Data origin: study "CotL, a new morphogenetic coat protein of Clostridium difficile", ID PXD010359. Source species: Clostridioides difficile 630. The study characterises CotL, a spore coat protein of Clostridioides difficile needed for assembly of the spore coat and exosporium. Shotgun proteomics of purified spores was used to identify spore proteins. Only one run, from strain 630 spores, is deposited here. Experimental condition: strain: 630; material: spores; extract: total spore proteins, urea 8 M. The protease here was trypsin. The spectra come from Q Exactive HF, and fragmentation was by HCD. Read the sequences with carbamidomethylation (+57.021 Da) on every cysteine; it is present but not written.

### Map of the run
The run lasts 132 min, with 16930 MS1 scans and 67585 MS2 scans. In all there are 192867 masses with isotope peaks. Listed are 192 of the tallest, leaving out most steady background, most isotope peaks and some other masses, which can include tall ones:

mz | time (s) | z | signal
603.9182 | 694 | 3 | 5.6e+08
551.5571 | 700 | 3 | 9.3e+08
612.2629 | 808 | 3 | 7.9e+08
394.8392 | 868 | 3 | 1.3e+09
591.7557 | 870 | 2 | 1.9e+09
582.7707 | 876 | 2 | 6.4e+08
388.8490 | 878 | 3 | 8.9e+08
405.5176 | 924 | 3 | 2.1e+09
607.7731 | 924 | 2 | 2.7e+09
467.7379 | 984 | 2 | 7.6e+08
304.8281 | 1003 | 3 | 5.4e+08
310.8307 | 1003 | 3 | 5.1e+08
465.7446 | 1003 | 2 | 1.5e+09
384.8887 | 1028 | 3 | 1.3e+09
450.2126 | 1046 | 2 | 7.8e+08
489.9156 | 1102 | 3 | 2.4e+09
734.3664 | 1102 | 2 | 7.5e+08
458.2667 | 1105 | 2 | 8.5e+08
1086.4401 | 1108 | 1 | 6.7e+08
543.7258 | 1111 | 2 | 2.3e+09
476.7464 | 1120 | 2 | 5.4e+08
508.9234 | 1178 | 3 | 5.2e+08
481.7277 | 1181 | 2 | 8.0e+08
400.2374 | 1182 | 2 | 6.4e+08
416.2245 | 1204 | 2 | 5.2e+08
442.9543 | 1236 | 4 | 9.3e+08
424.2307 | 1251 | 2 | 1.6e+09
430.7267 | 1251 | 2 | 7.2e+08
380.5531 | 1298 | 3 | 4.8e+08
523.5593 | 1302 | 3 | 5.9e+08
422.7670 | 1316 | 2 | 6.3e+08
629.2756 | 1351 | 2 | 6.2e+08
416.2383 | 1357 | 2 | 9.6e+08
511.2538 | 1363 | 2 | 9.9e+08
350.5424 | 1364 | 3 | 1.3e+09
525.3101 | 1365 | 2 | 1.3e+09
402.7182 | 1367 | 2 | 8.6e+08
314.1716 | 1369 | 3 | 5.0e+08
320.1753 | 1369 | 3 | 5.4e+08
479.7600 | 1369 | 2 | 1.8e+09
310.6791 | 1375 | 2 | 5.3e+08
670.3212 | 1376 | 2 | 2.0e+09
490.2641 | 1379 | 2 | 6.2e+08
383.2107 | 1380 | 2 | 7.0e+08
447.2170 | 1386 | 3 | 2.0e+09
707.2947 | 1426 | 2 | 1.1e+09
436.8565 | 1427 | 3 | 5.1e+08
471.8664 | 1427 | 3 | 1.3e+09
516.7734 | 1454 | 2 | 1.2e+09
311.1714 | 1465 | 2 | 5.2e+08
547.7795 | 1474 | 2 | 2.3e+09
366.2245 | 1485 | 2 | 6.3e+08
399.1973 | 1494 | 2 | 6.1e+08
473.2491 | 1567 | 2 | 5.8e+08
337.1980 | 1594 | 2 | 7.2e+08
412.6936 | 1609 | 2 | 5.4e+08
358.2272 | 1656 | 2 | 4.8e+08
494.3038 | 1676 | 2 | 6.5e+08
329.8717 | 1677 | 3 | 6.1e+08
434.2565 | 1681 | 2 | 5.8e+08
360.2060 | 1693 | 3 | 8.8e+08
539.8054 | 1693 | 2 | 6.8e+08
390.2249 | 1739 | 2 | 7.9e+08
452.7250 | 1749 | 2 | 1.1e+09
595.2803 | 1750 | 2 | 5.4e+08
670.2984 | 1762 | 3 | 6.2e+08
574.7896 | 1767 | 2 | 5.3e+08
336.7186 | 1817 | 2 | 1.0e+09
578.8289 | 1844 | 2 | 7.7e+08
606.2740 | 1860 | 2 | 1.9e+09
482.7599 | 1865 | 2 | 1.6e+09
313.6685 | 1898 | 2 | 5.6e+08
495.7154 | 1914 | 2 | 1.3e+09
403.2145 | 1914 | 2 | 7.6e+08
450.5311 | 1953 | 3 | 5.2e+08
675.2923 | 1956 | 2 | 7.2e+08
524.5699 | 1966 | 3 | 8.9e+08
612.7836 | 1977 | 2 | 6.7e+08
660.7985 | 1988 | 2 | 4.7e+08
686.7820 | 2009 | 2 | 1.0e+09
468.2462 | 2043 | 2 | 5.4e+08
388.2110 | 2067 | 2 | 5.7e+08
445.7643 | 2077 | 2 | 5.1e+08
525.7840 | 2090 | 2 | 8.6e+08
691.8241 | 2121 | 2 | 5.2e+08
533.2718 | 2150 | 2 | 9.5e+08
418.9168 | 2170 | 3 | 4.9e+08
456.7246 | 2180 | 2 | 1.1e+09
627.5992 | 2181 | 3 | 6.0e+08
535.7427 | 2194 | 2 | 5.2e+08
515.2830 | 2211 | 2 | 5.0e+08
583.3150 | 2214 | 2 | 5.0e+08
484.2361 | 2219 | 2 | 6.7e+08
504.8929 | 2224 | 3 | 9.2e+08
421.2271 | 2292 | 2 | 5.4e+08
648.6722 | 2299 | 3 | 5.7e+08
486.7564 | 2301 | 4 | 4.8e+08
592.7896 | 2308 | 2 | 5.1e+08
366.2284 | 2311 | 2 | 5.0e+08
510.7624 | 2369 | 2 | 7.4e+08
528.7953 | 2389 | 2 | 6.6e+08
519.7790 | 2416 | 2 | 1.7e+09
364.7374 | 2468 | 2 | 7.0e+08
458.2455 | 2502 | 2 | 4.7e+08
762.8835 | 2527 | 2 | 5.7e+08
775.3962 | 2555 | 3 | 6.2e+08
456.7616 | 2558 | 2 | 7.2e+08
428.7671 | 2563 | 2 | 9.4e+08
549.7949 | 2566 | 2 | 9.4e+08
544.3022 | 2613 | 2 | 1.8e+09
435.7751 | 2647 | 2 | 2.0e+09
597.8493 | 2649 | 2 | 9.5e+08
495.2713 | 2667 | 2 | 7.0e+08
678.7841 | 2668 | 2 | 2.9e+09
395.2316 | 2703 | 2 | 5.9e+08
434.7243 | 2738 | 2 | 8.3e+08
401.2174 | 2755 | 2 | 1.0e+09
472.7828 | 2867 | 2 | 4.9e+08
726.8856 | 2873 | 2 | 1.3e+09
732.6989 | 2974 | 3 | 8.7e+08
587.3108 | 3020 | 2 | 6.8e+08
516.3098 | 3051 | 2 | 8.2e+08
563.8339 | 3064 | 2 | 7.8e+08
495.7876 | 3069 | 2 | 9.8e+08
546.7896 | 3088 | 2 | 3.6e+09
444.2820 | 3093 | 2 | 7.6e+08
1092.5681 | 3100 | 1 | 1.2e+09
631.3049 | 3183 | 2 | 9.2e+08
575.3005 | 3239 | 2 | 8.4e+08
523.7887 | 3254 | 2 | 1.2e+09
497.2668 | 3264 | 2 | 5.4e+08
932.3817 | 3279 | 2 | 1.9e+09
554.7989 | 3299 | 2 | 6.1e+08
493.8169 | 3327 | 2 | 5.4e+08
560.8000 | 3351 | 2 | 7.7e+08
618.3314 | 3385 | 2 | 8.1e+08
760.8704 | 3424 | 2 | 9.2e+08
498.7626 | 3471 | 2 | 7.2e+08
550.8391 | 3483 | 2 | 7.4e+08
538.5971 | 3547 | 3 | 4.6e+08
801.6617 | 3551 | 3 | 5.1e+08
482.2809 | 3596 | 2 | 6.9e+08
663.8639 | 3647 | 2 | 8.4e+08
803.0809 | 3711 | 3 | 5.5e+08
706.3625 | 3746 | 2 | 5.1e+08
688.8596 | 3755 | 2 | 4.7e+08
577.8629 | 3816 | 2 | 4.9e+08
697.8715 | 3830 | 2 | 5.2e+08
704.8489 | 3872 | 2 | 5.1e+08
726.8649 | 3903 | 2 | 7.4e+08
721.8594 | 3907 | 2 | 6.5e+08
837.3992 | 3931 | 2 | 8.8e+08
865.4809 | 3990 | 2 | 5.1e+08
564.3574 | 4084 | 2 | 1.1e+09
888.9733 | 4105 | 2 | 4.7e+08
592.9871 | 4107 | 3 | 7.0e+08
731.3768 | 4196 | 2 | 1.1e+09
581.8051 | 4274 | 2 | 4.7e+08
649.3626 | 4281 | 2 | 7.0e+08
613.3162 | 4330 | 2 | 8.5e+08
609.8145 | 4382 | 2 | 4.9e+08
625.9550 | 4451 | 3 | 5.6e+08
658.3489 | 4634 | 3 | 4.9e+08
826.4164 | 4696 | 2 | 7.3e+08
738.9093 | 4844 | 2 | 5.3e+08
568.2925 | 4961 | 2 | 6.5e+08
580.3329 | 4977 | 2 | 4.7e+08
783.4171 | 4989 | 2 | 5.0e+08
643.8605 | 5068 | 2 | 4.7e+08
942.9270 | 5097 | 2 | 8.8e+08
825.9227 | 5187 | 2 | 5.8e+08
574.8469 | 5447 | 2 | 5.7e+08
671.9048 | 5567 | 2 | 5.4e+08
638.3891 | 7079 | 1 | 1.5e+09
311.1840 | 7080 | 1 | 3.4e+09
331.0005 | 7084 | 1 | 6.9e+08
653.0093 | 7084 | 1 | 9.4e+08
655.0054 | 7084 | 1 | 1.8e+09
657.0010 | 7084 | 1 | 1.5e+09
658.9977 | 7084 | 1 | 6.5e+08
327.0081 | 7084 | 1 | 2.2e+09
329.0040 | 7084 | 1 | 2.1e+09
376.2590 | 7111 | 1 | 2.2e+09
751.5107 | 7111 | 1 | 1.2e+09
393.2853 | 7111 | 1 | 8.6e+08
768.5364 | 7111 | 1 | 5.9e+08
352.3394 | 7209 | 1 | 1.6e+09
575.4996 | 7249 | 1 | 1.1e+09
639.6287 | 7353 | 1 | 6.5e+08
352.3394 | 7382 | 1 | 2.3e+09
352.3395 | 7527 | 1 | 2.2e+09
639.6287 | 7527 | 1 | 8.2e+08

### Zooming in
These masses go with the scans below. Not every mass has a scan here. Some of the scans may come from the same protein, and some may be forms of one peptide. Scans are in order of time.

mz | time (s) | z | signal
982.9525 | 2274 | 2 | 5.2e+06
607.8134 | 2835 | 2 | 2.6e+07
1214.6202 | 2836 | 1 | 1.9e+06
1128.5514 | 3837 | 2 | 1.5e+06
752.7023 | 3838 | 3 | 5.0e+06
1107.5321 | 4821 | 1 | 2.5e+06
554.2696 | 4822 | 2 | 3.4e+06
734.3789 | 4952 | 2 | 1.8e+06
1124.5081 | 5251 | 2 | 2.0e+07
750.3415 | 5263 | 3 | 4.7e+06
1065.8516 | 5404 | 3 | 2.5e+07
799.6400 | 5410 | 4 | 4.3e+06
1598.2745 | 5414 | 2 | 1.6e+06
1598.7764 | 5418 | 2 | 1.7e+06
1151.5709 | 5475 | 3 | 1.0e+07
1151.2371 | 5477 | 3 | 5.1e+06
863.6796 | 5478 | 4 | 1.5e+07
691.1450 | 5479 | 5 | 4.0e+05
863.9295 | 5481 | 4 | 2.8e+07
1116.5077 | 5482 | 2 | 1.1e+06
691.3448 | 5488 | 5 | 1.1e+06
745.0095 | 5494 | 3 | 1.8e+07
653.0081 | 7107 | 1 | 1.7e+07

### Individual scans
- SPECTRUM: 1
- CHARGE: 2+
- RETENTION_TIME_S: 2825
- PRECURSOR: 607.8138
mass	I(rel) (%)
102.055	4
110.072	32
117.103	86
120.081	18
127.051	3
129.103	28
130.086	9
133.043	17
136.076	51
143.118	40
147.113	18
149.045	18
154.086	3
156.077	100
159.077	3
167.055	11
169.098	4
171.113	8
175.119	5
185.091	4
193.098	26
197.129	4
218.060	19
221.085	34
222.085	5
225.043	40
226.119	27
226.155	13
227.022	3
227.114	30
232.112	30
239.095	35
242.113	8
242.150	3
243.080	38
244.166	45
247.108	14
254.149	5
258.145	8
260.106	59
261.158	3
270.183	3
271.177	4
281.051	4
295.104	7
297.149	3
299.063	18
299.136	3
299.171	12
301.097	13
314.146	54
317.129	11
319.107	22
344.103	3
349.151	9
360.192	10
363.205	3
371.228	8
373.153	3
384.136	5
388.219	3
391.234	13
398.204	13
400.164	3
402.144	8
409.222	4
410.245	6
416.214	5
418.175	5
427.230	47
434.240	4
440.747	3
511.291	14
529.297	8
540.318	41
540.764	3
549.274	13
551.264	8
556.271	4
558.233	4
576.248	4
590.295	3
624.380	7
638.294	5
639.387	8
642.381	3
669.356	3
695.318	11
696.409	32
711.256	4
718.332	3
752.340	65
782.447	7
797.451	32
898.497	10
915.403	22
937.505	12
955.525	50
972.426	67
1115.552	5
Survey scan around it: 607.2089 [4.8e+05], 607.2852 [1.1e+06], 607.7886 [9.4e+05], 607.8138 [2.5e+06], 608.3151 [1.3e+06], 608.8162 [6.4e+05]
Fragment annotation: 156.08 is y1 +H, 227.11 is y2 +A, 314.15 is y3 +S, 427.23 is y4 +L, 540.32 is y5 +I, 639.39 is y6 +V, 696.41 is y7 +G, 797.45 is y8 +T, 898.50 is y9 +T, 955.53 is y10 +G, 1115.55 is y11 +C, 260.11 is b2 +VC, 317.13 is b3 +G, 418.18 is b4 +T, 576.25 is b6 +TG, 409.22 is y4-H2O, 440.75 is y9-H2O++, 937.51 is y10-H2O, 549.27 is y11-H2O++, 400.16 is b4-H2O, 558.23 is b6-H2O, 232.11 is a2, 258.15 is internal TGV, 270.18 is internal GVI, 301.10 is internal CGT-H2O, 319.11 is internal CGT, 371.23 is internal TGVI, 110.07 is H immonium, 133.04 is C(cam) immonium
Top hit: VCGTTGVILSAH (confidence 0.99)
Protein: Butyryl-CoA dehydrogenase (bcd2, Q18AQ1)

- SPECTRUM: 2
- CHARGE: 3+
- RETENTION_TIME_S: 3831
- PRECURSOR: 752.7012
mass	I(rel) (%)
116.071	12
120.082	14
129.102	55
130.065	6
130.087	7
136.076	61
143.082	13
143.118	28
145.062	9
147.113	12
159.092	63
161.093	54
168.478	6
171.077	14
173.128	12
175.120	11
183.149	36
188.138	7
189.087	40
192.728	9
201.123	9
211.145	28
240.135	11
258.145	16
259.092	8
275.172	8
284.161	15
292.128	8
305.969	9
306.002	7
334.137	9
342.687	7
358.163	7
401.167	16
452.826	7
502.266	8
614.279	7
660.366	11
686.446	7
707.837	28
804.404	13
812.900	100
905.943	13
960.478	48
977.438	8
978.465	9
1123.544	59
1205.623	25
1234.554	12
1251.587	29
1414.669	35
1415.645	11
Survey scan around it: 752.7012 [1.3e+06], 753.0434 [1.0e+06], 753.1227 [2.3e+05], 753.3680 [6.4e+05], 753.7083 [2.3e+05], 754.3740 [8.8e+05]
Fragment annotation: 147.11 is y1 +K, 275.17 is y2 +Q, 660.37 is y5 +EQK, 960.48 is y8 +GNE, 1123.54 is y9 +Y, 1251.59 is y10 +Q, 1414.67 is y11 +Y, 707.84 is y11++, 812.90 is y13++ +PI, 905.94 is y14++ +W, 189.09 is b2 +TS, 129.10 is y1-H2O, 130.09 is y1-NH3, 258.15 is y2-NH3, 1234.55 is y10-NH3, 804.40 is y13-NH3++, 171.08 is b2-H2O, 284.16 is b3-H2O, 161.09 is a2, 145.06 is internal GS, 173.13 is internal SL-CO, 183.15 is internal PI-CO, 201.12 is internal SL, 211.15 is internal PI, 259.09 is internal EE, 292.13 is internal YQ, 502.27 is internal PIYQ, 136.08 is Y immonium, 159.09 is W immonium
Top hit: TSLGSWPIYQYGNEEQKQK (confidence 0.99)
Protein: Butyryl-CoA dehydrogenase (bcd2, Q18AQ1)

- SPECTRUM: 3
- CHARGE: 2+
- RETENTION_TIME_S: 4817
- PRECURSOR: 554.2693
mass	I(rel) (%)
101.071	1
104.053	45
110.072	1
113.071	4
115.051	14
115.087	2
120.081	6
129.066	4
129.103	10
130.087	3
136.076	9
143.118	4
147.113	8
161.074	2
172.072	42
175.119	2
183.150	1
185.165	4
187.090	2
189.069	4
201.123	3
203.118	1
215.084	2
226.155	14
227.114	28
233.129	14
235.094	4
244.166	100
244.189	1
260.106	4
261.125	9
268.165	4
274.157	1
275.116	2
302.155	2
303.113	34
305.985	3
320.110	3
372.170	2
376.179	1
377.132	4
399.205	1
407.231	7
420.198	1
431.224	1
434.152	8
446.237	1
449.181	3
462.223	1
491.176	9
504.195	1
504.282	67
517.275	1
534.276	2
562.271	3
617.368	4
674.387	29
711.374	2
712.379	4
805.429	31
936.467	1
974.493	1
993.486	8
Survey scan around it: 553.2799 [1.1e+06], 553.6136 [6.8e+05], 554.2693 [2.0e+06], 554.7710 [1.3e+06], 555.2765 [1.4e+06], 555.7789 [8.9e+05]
Fragment annotation: 147.11 is y1 +K, 244.17 is y2 +P, 407.23 is y3 +Y, 504.28 is y4 +P, 617.37 is y5 +I, 674.39 is y6 +G, 805.43 is y7 +M, 936.47 is y8 +M, 993.49 is y9 +G, 115.05 is b1 +(+43.01)-A, 172.07 is b2 +G, 303.11 is b3 +M, 434.15 is b4 +M, 491.18 is b5 +G, 129.10 is y1-H2O, 130.09 is y1-NH3, 226.16 is y2-H2O, 275.12 is a3, 161.07 is internal GM-CO, 189.07 is internal GM, 233.13 is internal PY-CO, 261.13 is internal PY, 268.17 is internal GIP, 302.16 is internal MGI, 320.11 is internal GMM, 377.13 is internal GMMG, 399.21 is internal MGIP, 104.05 is M immonium, 136.08 is Y immonium
Top hit: (+43.01)-AGMMGIPYPK (confidence 0.90)
Protein: Butyryl-CoA dehydrogenase (bcd2, Q18AQ1)

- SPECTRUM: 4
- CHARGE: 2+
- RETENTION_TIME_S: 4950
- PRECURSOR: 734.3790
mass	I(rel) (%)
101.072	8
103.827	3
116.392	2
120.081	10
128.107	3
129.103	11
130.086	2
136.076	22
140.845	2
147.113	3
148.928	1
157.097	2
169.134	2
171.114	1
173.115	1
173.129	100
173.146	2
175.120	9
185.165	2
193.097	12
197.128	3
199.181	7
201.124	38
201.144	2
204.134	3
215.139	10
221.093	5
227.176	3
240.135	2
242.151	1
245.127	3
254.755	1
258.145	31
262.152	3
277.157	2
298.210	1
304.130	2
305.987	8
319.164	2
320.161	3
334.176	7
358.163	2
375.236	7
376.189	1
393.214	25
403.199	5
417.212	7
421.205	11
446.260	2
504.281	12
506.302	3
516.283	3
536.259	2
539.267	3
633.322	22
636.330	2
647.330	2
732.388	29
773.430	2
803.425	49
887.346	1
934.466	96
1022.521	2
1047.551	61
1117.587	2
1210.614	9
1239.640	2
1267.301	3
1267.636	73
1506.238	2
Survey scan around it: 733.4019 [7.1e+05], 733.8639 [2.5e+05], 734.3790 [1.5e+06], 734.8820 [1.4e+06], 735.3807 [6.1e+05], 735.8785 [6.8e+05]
Fragment annotation: 175.12 is y1 +R, 262.15 is y2 +S, 375.24 is y3 +L, 504.28 is y4 +E, 633.32 is y5 +E, 732.39 is y6 +V, 803.43 is y7 +A, 934.47 is y8 +M, 1047.55 is y9 +I, 1210.61 is y10 +Y, 1267.64 is y11 +G, 201.12 is b2 +TV, 258.15 is b3 +G, 421.21 is b4 +Y, 245.13 is y2-NH3, 393.21 is y7-H2O++, 240.14 is b3-H2O, 403.20 is b4-H2O, 516.28 is b5-H2O, 173.13 is a2, 129.10 is internal VG-CO, 157.10 is internal VG, 171.11 is internal AV, 193.10 is internal GY-CO, 221.09 is internal GY, 277.16 is internal YI, 320.16 is internal VGY, 334.18 is internal GYI, 358.16 is internal VEE, 136.08 is Y immonium
Top hit: TVGYIMAVEELSR (confidence 0.99)
Protein: Butyryl-CoA dehydrogenase (bcd2, Q18AQ1)

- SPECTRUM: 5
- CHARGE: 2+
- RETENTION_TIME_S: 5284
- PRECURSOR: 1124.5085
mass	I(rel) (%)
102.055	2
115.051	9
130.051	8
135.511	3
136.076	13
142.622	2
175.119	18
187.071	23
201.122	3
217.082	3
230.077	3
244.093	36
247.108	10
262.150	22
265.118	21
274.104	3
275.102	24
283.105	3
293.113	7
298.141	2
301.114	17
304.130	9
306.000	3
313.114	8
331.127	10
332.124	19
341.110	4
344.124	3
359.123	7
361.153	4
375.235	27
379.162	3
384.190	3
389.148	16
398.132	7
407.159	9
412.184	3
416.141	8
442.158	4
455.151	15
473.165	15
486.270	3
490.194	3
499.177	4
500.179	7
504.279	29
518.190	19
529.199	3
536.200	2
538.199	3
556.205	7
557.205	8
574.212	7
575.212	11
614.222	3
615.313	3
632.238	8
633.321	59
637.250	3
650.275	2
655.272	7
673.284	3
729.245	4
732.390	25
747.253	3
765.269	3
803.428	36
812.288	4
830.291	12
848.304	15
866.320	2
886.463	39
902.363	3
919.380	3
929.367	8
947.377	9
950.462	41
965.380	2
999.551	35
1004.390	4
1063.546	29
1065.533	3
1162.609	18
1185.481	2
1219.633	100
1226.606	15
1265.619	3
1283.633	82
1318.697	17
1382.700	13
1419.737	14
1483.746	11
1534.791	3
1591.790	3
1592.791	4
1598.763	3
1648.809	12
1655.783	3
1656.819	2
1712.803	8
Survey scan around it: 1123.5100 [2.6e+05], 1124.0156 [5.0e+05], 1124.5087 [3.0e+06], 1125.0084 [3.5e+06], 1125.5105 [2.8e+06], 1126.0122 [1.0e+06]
Compared with scan 4, this peptide measures about 780.26 Da heavier. Recurring here: scan 4's y1, y2, y3, y4, y5, y6 and y7.
Fragment annotation: 175.12 is y1 +R, 262.15 is y2 +S, 375.24 is y3 +L, 504.28 is y4 +E, 633.32 is y5 +E, 732.39 is y6 +V, 803.43 is y7 +A, 950.46 is y8 +M(+15.99), 1063.55 is y9 +I, 1226.61 is y10 +Y, 1283.63 is y11 +G, 1382.70 is y12 +V, 1483.75 is y13 +T, 1598.76 is y14 +D, 1655.78 is y15 +G, 1712.80 is y16 +G, 293.11 is b2 +EY, 407.16 is b4 +GG, 536.20 is b5 +E, 765.27 is b8 +GGD, 866.32 is b9 +T, 965.38 is b10 +V, 1185.48 is b12 +GY, 486.27 is y4-H2O, 615.31 is y5-H2O, 886.46 is y8-CH4SO, 999.55 is y9-CH4SO, 1162.61 is y10-CH4SO, 1219.63 is y11-CH4SO, 1265.62 is y11-H2O, 1318.70 is y12-CH4SO, 1591.79 is y15-CH4SO, 1648.81 is y16-CH4SO, 275.10 is b2-H2O, 332.12 is b3-H2O, 389.15 is b4-H2O, 518.19 is b5-H2O, 575.21 is b6-H2O, 632.24 is b7-H2O, 747.25 is b8-H2O, 848.30 is b9-H2O, 947.38 is b10-H2O, 1004.39 is b11-H2O, 102.06 is a1, 265.12 is a2, 379.16 is a4, 115.05 is internal GG, 187.07 is internal GE, 201.12 is internal TV, 217.08 is internal DT, 230.08 is internal GGD, 244.09 is internal GGE, 274.10 is internal GDT, 301.11 is internal GGEG, 331.13 is internal GGDT, 359.12 is internal EGGD, 136.08 is Y immonium, 1592.79 is y15-CH4SO M+1
Top hit: EYGGEGGDTVGYIM(+15.99)AVEELSR (confidence 0.99)
Protein: Butyryl-CoA dehydrogenase (bcd2, Q18AQ1)

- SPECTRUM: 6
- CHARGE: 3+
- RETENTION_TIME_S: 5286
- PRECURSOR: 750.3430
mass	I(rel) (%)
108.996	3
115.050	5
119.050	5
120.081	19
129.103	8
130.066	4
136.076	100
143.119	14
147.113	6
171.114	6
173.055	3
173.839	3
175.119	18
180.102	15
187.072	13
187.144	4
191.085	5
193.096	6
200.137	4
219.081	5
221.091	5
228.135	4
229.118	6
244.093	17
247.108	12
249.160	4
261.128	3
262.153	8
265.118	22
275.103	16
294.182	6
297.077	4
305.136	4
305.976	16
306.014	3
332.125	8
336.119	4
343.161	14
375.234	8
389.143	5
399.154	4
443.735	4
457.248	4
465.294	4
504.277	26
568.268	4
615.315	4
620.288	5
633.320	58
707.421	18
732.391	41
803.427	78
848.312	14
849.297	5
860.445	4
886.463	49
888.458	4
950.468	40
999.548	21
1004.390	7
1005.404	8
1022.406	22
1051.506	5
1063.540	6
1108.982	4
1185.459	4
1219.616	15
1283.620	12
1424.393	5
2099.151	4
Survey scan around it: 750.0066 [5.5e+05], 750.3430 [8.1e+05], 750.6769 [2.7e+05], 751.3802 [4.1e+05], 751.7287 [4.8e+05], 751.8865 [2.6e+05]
Fragment annotation: 175.12 is y1 +R, 262.15 is y2 +S, 375.23 is y3 +L, 504.28 is y4 +E, 633.32 is y5 +E, 732.39 is y6 +V, 803.43 is y7 +A, 950.47 is y8 +M(+15.99), 1063.54 is y9 +I, 1283.62 is y11 +GY, 1022.41 is b11, 1185.46 is b12 +Y, 615.32 is y5-H2O, 886.46 is y8-CH4SO, 999.55 is y9-CH4SO, 275.10 is b2-H2O, 332.13 is b3-H2O, 389.14 is b4-H2O, 848.31 is b9-H2O, 1004.39 is b11-H2O, 265.12 is a2, 115.05 is internal GG, 143.12 is internal AV-CO, 171.11 is internal AV, 173.06 is internal GD, 187.07 is internal GE, 191.09 is internal M(+15.99)A-CO, 193.10 is internal YG-CO, 219.08 is internal M(+15.99)A, 221.09 is internal YG, 229.12 is internal VE, 244.09 is internal GGE, 261.13 is internal IM(+15.99), 136.08 is Y immonium
Top hit: EYGGEGGDTVGYIM(+15.99)AVEELSR isolated at M+1 (confidence 0.99)
Protein: Butyryl-CoA dehydrogenase (bcd2, Q18AQ1)

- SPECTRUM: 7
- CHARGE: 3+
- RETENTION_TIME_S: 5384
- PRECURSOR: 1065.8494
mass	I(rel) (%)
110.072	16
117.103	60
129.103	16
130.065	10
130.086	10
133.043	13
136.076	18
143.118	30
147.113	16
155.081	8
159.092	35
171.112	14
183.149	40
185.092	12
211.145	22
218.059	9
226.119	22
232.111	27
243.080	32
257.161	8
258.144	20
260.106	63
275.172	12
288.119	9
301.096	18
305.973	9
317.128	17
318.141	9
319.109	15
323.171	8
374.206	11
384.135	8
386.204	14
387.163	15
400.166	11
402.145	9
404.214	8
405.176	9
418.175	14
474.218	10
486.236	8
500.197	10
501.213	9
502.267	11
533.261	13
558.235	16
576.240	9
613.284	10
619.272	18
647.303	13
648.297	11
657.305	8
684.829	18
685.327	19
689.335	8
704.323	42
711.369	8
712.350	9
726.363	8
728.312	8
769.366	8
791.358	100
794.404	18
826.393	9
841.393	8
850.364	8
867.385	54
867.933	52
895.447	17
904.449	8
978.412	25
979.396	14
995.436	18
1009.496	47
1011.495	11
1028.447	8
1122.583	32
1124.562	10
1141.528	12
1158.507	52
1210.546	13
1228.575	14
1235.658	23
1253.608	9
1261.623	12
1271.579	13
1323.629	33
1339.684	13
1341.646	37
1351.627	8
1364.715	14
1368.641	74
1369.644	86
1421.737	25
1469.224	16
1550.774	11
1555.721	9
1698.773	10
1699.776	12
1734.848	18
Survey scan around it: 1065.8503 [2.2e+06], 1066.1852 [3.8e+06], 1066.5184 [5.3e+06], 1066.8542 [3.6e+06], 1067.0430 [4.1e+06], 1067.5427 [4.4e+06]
Compared with scan 1, this peptide measures about 1980.91 Da heavier. The peaks in common include that scan's b2, b3, b4 and b6.
Fragment annotation: 147.11 is y1 +K, 275.17 is y2 +Q, 404.21 is y3 +E, 533.26 is y4 +E, 647.30 is y5 +N, 704.32 is y6 +G, 867.39 is y7 +Y, 995.44 is y8 +Q, 1158.51 is y9 +Y, 1271.58 is y10 +I, 1368.64 is y11 +P, 684.83 is y11++, 1698.77 is y14 +GSW, 260.11 is b2 +VC, 317.13 is b3 +G, 418.18 is b4 +T, 576.24 is b6 +TG, 129.10 is y1-H2O, 130.09 is y1-NH3, 257.16 is y2-H2O, 258.14 is y2-NH3, 386.20 is y3-H2O, 850.36 is y7-NH3, 978.41 is y8-NH3, 1351.63 is y11-NH3, 400.17 is b4-H2O, 501.21 is b5-H2O, 558.24 is b6-H2O, 657.31 is b7-H2O, 1323.63 is b25-NH3++, 232.11 is a2, 301.10 is internal CGT-H2O, 319.11 is internal CGT, 374.21 is internal PIY, 502.27 is internal PIYQ, 110.07 is H immonium, 133.04 is C(cam) immonium, 136.08 is Y immonium, 159.09 is W immonium, 685.33 is y11++ M+1, 1369.64 is y11 M+1, 1699.78 is y14 M+1
Top hit: VCGTTGVILSAHTSLGSWPIYQYGNEEQK (confidence 0.99)
Protein: Butyryl-CoA dehydrogenase (bcd2, Q18AQ1)

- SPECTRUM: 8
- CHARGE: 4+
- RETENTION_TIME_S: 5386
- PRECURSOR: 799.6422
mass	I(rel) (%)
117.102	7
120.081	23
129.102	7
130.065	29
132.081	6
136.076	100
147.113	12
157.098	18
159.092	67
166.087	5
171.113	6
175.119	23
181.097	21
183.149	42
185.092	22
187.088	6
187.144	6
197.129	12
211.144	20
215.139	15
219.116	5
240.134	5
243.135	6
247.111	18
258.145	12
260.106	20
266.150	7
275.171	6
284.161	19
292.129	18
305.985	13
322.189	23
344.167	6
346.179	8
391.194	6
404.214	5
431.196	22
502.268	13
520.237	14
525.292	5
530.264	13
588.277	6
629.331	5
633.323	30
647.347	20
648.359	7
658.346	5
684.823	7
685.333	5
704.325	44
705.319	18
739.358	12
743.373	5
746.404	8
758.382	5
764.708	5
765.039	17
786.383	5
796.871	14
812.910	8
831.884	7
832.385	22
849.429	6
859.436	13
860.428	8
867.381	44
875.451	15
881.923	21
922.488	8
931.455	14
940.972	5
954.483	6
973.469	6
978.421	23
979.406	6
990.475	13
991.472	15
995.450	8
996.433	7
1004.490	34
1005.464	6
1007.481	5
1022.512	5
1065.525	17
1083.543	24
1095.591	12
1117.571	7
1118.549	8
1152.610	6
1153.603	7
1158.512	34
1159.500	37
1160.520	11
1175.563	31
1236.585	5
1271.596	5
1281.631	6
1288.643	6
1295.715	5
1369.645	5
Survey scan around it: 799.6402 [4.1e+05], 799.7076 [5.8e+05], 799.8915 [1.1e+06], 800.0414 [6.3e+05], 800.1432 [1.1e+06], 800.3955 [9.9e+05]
The same neutral mass as scan 7, at another charge and at about the same time. The peaks in common include scan 7's y2, y3, y6, y7, y8, y9, y10 and y11++.
Fragment annotation: 147.11 is y1 +K, 275.17 is y2 +Q, 404.21 is y3 +E, 704.33 is y6 +GNE, 867.38 is y7 +Y, 995.45 is y8 +Q, 1158.51 is y9 +Y, 1271.60 is y10 +I, 684.82 is y11++ +P, 260.11 is b2 +VC, 129.10 is y1-H2O, 258.15 is y2-NH3, 978.42 is y8-NH3, 991.47 is y17-H2O++, 502.27 is internal PIYQ, 136.08 is Y immonium, 159.09 is W immonium
Top hit: VCGTTGVILSAHTSLGSWPIYQYGNEEQK (confidence 0.90)
Protein: Butyryl-CoA dehydrogenase (bcd2, Q18AQ1)

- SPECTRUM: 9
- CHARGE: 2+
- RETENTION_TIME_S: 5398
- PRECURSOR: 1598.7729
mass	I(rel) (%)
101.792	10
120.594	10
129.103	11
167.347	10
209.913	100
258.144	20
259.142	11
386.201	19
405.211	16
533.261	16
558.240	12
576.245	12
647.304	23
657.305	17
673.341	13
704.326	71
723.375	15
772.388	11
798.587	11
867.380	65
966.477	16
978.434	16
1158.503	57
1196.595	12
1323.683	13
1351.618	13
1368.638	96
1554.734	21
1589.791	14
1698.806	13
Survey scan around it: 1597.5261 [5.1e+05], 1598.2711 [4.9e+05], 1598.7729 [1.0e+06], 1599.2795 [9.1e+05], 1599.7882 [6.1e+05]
Fragment annotation: 533.26 is y4, 647.30 is y5 +N, 704.33 is y6 +G, 867.38 is y7 +Y, 1158.50 is y9 +YQ, 1368.64 is y11 +PI, 1554.73 is y12 +W, 1698.81 is y14 +GS, 576.25 is b6, 1196.60 is b12, 129.10 is y1-H2O, 258.14 is y2-NH3, 386.20 is y3-H2O, 978.43 is y8-NH3, 1351.62 is y11-NH3, 558.24 is b6-H2O, 657.31 is b7-H2O, 1589.79 is precursor-NH3++
Top hit: VCGTTGVILSAHTSLGSWPIYQYGNEEQK isolated at M+1 (confidence 0.90)
Protein: Butyryl-CoA dehydrogenase (bcd2, Q18AQ1)

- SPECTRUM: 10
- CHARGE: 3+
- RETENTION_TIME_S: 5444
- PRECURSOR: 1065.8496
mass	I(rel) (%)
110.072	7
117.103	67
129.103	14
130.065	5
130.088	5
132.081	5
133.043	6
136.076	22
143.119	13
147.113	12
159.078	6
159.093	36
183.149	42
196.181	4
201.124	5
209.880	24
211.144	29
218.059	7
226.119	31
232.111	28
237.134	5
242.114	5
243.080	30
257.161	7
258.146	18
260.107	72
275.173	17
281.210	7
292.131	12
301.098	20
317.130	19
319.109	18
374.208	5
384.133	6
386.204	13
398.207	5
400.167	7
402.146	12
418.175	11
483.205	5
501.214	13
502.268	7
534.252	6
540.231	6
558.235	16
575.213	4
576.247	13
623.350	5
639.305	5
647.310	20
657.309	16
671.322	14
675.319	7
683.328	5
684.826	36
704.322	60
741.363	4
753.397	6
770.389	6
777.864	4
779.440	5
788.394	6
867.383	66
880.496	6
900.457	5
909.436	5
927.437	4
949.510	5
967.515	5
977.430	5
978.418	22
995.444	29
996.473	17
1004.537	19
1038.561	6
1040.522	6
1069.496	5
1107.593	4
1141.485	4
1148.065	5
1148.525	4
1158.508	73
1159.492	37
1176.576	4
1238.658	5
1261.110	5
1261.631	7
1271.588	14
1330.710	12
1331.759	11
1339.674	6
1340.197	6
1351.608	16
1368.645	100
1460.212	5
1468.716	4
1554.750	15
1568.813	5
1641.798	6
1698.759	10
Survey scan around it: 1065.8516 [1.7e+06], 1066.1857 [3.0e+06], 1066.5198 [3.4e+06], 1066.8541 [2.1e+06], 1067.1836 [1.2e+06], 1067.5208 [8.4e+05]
The same precursor as scan 7. Recurring here: scan 7's y6, y7, y8, y9, y10, y11, y11++ and y14.
Fragment annotation: 147.11 is y1 +K, 275.17 is y2 +Q, 647.31 is y5 +NEE, 704.32 is y6 +G, 867.38 is y7 +Y, 995.44 is y8 +Q, 1158.51 is y9 +Y, 1271.59 is y10 +I, 1368.65 is y11 +P, 684.83 is y11++, 1554.75 is y12 +W, 777.86 is y12++, 1698.76 is y14 +GS, 1261.11 is y22++, 1468.72 is y27++, 260.11 is b2 +VC, 317.13 is b3 +G, 418.18 is b4 +T, 576.25 is b6 +TG, 675.32 is b7 +V, 788.39 is b8 +I, 1641.80 is b17, 129.10 is y1-H2O, 130.09 is y1-NH3, 257.16 is y2-H2O, 258.15 is y2-NH3, 386.20 is y3-H2O, 977.43 is y8-H2O, 978.42 is y8-NH3, 1141.49 is y9-NH3, 1351.61 is y11-NH3, 1460.21 is y27-NH3++, 400.17 is b4-H2O, 501.21 is b5-H2O, 558.24 is b6-H2O, 657.31 is b7-H2O, 770.39 is b8-H2O, 232.11 is a2, 159.08 is internal GT, 183.15 is internal PI-CO, 201.12 is internal LS, 211.14 is internal PI, 218.06 is internal CG, 292.13 is internal YQ, 301.10 is internal CGT-H2O, 319.11 is internal CGT, 374.21 is internal PIY, 502.27 is internal PIYQ, 110.07 is H immonium, 133.04 is C(cam) immonium, 136.08 is Y immonium, 159.09 is W immonium
Top hit: VCGTTGVILSAHTSLGSWPIYQYGNEEQK (confidence 0.99)
Protein: Butyryl-CoA dehydrogenase (bcd2, Q18AQ1)

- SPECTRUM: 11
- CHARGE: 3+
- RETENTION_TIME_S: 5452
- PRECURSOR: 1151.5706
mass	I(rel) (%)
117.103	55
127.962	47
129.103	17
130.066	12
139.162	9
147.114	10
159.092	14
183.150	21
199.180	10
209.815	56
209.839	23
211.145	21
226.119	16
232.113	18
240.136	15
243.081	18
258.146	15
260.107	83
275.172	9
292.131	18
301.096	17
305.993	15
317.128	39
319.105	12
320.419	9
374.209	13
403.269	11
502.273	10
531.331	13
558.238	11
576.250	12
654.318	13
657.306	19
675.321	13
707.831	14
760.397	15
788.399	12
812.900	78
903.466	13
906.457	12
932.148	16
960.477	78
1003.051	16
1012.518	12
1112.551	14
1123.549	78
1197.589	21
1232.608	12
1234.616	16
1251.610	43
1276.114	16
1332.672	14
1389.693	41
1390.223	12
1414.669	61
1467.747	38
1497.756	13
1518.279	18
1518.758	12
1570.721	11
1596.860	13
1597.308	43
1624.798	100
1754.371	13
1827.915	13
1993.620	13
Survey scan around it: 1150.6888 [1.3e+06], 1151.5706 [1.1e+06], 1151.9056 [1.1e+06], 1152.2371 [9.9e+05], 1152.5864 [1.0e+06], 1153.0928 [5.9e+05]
Fragment annotation: 147.11 is y1 +K, 275.17 is y2 +Q, 403.27 is y3 +K, 531.33 is y4 +Q, 903.47 is y7 +NEE, 960.48 is y8 +G, 1123.55 is y9 +Y, 1251.61 is y10 +Q, 1414.67 is y11 +Y, 707.83 is y11++, 1624.80 is y13 +PI, 812.90 is y13++, 1232.61 is y21++, 1276.11 is y22++ +S, 1332.67 is y23++ +L, 260.11 is b2 +VC, 317.13 is b3 +G, 576.25 is b6 +TTG, 675.32 is b7 +V, 788.40 is b8 +I, 1497.76 is b15, 1827.92 is b18 +GSW, 129.10 is y1-H2O, 258.15 is y2-NH3, 558.24 is b6-H2O, 657.31 is b7-H2O, 232.11 is a2, 183.15 is internal PI-CO, 211.15 is internal PI, 292.13 is internal YQ, 374.21 is internal PIY, 159.09 is W immonium
Top hit: VCGTTGVILSAHTSLGSWPIYQYGNEEQKQK isolated at M+1 (confidence 0.99)
Protein: Butyryl-CoA dehydrogenase (bcd2, Q18AQ1)

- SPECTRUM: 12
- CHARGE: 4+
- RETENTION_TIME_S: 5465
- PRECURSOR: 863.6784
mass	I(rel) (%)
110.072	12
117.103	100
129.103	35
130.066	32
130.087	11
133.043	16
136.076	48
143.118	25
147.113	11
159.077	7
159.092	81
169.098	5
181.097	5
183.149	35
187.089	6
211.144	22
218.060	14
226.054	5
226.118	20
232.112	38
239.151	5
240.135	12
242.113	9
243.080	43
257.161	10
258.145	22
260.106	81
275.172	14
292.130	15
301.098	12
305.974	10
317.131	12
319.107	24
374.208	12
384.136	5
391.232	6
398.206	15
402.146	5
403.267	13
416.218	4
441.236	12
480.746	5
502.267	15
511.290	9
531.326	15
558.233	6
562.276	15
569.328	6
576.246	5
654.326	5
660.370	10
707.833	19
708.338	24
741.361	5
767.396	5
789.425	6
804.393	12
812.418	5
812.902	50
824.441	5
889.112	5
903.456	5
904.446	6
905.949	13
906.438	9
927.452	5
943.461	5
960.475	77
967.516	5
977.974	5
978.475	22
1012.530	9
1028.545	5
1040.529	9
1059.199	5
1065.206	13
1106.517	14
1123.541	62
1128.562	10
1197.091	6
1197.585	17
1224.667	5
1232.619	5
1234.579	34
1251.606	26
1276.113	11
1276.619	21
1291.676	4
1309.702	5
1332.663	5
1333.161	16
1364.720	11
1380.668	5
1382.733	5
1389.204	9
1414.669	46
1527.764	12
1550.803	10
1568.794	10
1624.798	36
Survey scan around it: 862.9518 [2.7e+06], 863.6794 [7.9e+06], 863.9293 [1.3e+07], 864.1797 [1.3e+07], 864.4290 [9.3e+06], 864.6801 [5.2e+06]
Against scan 8, the neutral mass is about 256.14 Da heavier. Shared peaks include that scan's b2, y1 and y2. Shifted by that mass: that scan's y3 to 660.37 (y5 here), y6 to 960.48 (y8 here), y7 to 1123.54 (y9 here), y8 to 1251.61 (y10 here), y9 to 1414.67 (y11 here).
Fragment annotation: 147.11 is y1 +K, 275.17 is y2 +Q, 403.27 is y3 +K, 531.33 is y4 +Q, 660.37 is y5 +E, 789.43 is y6 +E, 903.46 is y7 +N, 960.48 is y8 +G, 480.75 is y8++, 1123.54 is y9 +Y, 562.28 is y9++, 1251.61 is y10 +Q, 1414.67 is y11 +Y, 707.83 is y11++, 1527.76 is y12 +I, 1624.80 is y13 +P, 812.90 is y13++, 905.95 is y14++ +W, 977.97 is y16++ +GS, 1128.56 is y19++ +TSL, 1197.09 is y20++ +H, 1232.62 is y21++ +A, 1276.11 is y22++ +S, 1332.66 is y23++ +L, 1389.20 is y24++ +I, 260.11 is b2 +VC, 317.13 is b3 +G, 576.25 is b6 +TTG, 129.10 is y1-H2O, 130.09 is y1-NH3, 257.16 is y2-H2O, 258.15 is y2-NH3, 943.46 is y8-NH3, 1106.52 is y9-NH3, 1234.58 is y10-NH3, 804.39 is y13-NH3++, 1380.67 is y24-NH3++, 558.23 is b6-H2O, 812.42 is b17-H2O++, 232.11 is a2, 159.08 is internal GT, 183.15 is internal PI-CO, 211.14 is internal PI, 218.06 is internal CG, 292.13 is internal YQ, 301.10 is internal CGT-H2O, 319.11 is internal CGT, 374.21 is internal PIY, 502.27 is internal PIYQ, 110.07 is H immonium, 133.04 is C(cam) immonium, 136.08 is Y immonium, 159.09 is W immonium, 708.34 is y11++ M+1, 1276.62 is y22++ M+1, 1333.16 is y23++ M+1
Top hit: VCGTTGVILSAHTSLGSWPIYQYGNEEQKQK (confidence 0.99)
Protein: Butyryl-CoA dehydrogenase (bcd2, Q18AQ1)

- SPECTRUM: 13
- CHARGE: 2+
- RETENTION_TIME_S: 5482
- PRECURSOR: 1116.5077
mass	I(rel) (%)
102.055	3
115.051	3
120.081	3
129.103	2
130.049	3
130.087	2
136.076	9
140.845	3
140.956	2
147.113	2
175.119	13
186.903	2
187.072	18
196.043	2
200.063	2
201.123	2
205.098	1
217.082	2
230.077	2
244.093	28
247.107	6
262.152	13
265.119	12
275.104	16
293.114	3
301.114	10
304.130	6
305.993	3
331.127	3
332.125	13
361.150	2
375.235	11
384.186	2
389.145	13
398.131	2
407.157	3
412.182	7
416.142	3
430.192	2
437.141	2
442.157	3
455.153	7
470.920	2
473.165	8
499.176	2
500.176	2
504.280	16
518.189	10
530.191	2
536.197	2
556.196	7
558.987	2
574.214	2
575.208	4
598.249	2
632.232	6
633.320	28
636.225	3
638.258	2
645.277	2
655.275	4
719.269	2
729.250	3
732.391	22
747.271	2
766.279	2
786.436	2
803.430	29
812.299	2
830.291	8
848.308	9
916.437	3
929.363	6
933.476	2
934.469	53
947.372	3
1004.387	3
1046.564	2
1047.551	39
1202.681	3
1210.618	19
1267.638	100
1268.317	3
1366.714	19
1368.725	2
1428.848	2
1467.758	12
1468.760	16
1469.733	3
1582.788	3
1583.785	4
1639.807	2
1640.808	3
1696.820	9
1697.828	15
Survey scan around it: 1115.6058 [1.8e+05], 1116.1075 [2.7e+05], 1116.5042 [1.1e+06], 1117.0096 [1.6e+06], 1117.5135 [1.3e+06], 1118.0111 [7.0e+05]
Against scan 5, this peptide measures about 16.00 Da lighter. Recurring here: scan 5's b5, y1, y2, y3, y4, y5, y6 and y7. Moved by the same mass: that scan's y8 to 934.47, y9 to 1047.55, y10 to 1210.62, y11 to 1267.64, y12 to 1366.71.
Fragment annotation: 175.12 is y1 +R, 262.15 is y2 +S, 375.24 is y3 +L, 504.28 is y4 +E, 633.32 is y5 +E, 732.39 is y6 +V, 803.43 is y7 +A, 934.47 is y8 +M, 1047.55 is y9 +I, 1210.62 is y10 +Y, 1267.64 is y11 +G, 1366.71 is y12 +V, 1467.76 is y13 +T, 1582.79 is y14 +D, 1639.81 is y15 +G, 1696.82 is y16 +G, 293.11 is b2 +EY, 407.16 is b4 +GG, 536.20 is b5 +E, 275.10 is b2-H2O, 332.13 is b3-H2O, 389.15 is b4-H2O, 518.19 is b5-H2O, 575.21 is b6-H2O, 632.23 is b7-H2O, 848.31 is b9-H2O, 947.37 is b10-H2O, 102.06 is a1, 265.12 is a2, 115.05 is internal GG, 187.07 is internal GE, 201.12 is internal TV, 217.08 is internal DT, 230.08 is internal GGD, 244.09 is internal GGE, 301.11 is internal GGEG, 331.13 is internal GGDT, 136.08 is Y immonium, 1468.76 is y13 M+1, 1583.79 is y14 M+1, 1640.81 is y15 M+1, 1697.83 is y16 M+1
Top hit: EYGGEGGDTVGYIMAVEELSR (confidence 0.99)
Protein: Butyryl-CoA dehydrogenase (bcd2, Q18AQ1)

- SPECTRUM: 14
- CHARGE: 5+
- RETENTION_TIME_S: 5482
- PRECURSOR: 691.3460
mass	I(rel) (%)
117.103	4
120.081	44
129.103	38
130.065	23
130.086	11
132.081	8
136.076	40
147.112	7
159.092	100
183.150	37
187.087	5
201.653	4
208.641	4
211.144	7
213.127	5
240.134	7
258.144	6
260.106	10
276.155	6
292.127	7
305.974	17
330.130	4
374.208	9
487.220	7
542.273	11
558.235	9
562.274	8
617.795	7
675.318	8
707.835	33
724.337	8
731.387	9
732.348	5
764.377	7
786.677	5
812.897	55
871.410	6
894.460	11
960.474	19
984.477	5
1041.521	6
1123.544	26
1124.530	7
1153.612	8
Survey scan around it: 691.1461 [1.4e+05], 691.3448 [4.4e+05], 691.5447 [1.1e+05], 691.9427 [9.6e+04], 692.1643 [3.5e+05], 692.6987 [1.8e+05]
Fragment annotation: 147.11 is y1 +K, 960.47 is y8, 1123.54 is y9 +Y, 562.27 is y9++, 707.84 is y11++ +YQ, 764.38 is y12++ +I, 812.90 is y13++ +P, 542.27 is y13+++, 260.11 is b2 +VC, 675.32 is b7, 129.10 is y1-H2O, 130.09 is y1-NH3, 258.14 is y2-NH3, 617.80 is y10-NH3++, 558.24 is b6-H2O, 183.15 is internal PI-CO, 211.14 is internal PI, 374.21 is internal PIY, 136.08 is Y immonium, 159.09 is W immonium
Top hit: VCGTTGVILSAHTSLGSWPIYQYGNEEQKQK isolated at M+1 (confidence 0.90)
Protein: Butyryl-CoA dehydrogenase (bcd2, Q18AQ1)

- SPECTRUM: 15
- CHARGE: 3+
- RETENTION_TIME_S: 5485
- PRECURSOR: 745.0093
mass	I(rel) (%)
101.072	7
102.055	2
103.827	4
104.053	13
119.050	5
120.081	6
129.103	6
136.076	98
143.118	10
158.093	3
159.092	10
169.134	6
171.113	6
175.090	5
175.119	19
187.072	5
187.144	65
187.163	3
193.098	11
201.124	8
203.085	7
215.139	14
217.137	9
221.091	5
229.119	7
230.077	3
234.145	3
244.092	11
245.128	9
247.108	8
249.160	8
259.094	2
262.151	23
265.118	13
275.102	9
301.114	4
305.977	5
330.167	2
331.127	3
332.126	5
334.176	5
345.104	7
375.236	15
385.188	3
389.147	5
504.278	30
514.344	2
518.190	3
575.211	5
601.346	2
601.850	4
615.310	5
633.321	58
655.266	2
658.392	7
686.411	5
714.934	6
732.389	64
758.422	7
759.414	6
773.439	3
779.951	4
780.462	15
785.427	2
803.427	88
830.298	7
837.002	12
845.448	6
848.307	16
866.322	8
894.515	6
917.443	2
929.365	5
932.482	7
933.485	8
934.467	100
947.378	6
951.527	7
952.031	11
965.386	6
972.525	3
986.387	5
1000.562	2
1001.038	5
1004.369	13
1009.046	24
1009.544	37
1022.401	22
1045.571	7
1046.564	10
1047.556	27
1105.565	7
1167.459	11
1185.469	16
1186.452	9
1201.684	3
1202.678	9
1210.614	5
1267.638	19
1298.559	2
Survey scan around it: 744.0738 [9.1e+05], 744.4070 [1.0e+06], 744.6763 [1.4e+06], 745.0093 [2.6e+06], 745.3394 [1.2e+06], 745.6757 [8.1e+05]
Fragment annotation: 175.12 is y1 +R, 262.15 is y2 +S, 375.24 is y3 +L, 504.28 is y4 +E, 633.32 is y5 +E, 732.39 is y6 +V, 803.43 is y7 +A, 934.47 is y8 +M, 1047.56 is y9 +I, 1210.61 is y10 +Y, 1267.64 is y11 +G, 866.32 is b9, 965.39 is b10 +V, 1022.40 is b11 +G, 1185.47 is b12 +Y, 1298.56 is b13 +I, 158.09 is y1-NH3, 245.13 is y2-NH3, 615.31 is y5-H2O, 917.44 is y8-NH3, 275.10 is b2-H2O, 332.13 is b3-H2O, 389.15 is b4-H2O, 518.19 is b5-H2O, 575.21 is b6-H2O, 848.31 is b9-H2O, 947.38 is b10-H2O, 1167.46 is b12-H2O, 102.06 is a1, 265.12 is a2, 143.12 is internal AV-CO, 171.11 is internal AV, 175.09 is internal MA-CO, 187.07 is internal GE, 193.10 is internal YG-CO, 201.12 is internal TV, 203.09 is internal MA, 221.09 is internal YG, 229.12 is internal VE, 230.08 is internal GGD, 244.09 is internal GGE, 259.09 is internal EE, 301.11 is internal GGEG, 330.17 is internal ELS, 331.13 is internal GGDT, 334.18 is internal GYI, 104.05 is M immonium, 136.08 is Y immonium
Top hit: EYGGEGGDTVGYIMAVEELSR isolated at M+1 (confidence 0.99)
Protein: Butyryl-CoA dehydrogenase (bcd2, Q18AQ1)

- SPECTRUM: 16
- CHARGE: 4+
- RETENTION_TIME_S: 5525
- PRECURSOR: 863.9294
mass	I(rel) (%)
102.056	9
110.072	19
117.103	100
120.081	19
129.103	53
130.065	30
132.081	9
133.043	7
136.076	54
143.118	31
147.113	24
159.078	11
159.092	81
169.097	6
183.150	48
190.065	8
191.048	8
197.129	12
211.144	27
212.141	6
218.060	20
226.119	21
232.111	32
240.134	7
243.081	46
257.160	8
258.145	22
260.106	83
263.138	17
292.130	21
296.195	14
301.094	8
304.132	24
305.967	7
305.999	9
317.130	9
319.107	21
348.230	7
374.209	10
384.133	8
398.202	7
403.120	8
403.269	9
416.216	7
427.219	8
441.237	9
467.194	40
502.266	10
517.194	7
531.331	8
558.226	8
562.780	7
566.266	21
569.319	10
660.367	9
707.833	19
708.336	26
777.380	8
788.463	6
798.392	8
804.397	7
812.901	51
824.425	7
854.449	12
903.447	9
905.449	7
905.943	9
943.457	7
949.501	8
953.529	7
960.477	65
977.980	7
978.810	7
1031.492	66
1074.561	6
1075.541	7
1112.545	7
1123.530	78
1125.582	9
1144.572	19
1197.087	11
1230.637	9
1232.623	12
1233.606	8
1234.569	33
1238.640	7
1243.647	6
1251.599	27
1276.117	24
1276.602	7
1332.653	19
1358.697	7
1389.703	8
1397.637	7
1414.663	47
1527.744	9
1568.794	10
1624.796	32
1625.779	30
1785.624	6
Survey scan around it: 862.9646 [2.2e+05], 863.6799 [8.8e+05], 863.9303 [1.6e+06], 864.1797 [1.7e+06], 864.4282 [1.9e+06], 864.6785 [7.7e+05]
Fragment annotation: 147.11 is y1 +K, 403.27 is y3 +KQ, 531.33 is y4 +Q, 660.37 is y5 +E, 903.45 is y7 +NE, 960.48 is y8 +G, 1123.53 is y9 +Y, 1251.60 is y10 +Q, 1414.66 is y11 +Y, 707.83 is y11++, 1527.74 is y12 +I, 1624.80 is y13 +P, 812.90 is y13++, 905.94 is y14++ +W, 977.98 is y16++ +GS, 1197.09 is y20++, 798.39 is y20+++, 1276.12 is y22++ +SA, 1332.65 is y23++ +L, 260.11 is b2 +VC, 317.13 is b3 +G, 129.10 is y1-H2O, 257.16 is y2-H2O, 258.15 is y2-NH3, 943.46 is y8-NH3, 1233.61 is y10-H2O, 1234.57 is y10-NH3, 1397.64 is y11-NH3, 804.40 is y13-NH3++, 558.23 is b6-H2O, 905.45 is b18-H2O++, 232.11 is a2, 159.08 is internal GT, 183.15 is internal PI-CO, 190.07 is internal CG-CO, 211.14 is internal PI, 218.06 is internal CG, 292.13 is internal YQ, 319.11 is internal CGT, 374.21 is internal PIY, 502.27 is internal PIYQ, 102.06 is E immonium, 110.07 is H immonium, 133.04 is C(cam) immonium, 136.08 is Y immonium, 159.09 is W immonium, 708.34 is y11++ M+1
Top hit: VCGTTGVILSAHTSLGSWPIYQYGNEEQKQK isolated at M+1 (confidence 0.99)
Protein: Butyryl-CoA dehydrogenase (bcd2, Q18AQ1)

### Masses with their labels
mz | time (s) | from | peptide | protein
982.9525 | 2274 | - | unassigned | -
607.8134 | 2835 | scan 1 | VCGTTGVILSAH | bcd2
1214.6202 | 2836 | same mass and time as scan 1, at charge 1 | VCGTTGVILSAH | bcd2
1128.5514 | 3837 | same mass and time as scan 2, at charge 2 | TSLGSWPIYQYGNEEQKQK | bcd2
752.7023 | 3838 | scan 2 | TSLGSWPIYQYGNEEQKQK | bcd2
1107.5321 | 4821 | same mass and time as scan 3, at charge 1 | (+43.01)-AGMMGIPYPK | bcd2
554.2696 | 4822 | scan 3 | (+43.01)-AGMMGIPYPK | bcd2
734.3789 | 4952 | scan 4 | TVGYIMAVEELSR | bcd2
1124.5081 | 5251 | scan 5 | EYGGEGGDTVGYIM(+15.99)AVEELSR | bcd2
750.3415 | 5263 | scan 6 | EYGGEGGDTVGYIM(+15.99)AVEELSR isolated at M+1 | bcd2
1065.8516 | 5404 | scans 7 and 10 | VCGTTGVILSAHTSLGSWPIYQYGNEEQK | bcd2
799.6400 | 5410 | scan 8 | VCGTTGVILSAHTSLGSWPIYQYGNEEQK | bcd2
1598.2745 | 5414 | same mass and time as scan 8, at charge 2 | VCGTTGVILSAHTSLGSWPIYQYGNEEQK | bcd2
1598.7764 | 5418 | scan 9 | VCGTTGVILSAHTSLGSWPIYQYGNEEQK isolated at M+1 | bcd2
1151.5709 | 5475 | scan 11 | VCGTTGVILSAHTSLGSWPIYQYGNEEQKQK isolated at M+1 | bcd2
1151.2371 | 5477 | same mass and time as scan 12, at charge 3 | VCGTTGVILSAHTSLGSWPIYQYGNEEQKQK | bcd2
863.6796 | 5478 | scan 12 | VCGTTGVILSAHTSLGSWPIYQYGNEEQKQK | bcd2
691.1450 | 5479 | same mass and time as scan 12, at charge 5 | VCGTTGVILSAHTSLGSWPIYQYGNEEQKQK | bcd2
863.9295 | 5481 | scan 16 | VCGTTGVILSAHTSLGSWPIYQYGNEEQKQK isolated at M+1 | bcd2
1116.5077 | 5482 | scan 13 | EYGGEGGDTVGYIMAVEELSR | bcd2
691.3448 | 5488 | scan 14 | VCGTTGVILSAHTSLGSWPIYQYGNEEQKQK isolated at M+1 | bcd2
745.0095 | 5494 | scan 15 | EYGGEGGDTVGYIMAVEELSR isolated at M+1 | bcd2
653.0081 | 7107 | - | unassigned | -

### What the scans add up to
- Scans 1, 2, 3, 4, 5, 6, 7, 8, 9, 10, 11, 12, 13, 14, 15 and 16: 7 peptides of Butyryl-CoA dehydrogenase (bcd2, Q18AQ1). These scans cover residues 47-108 of its 378 residues.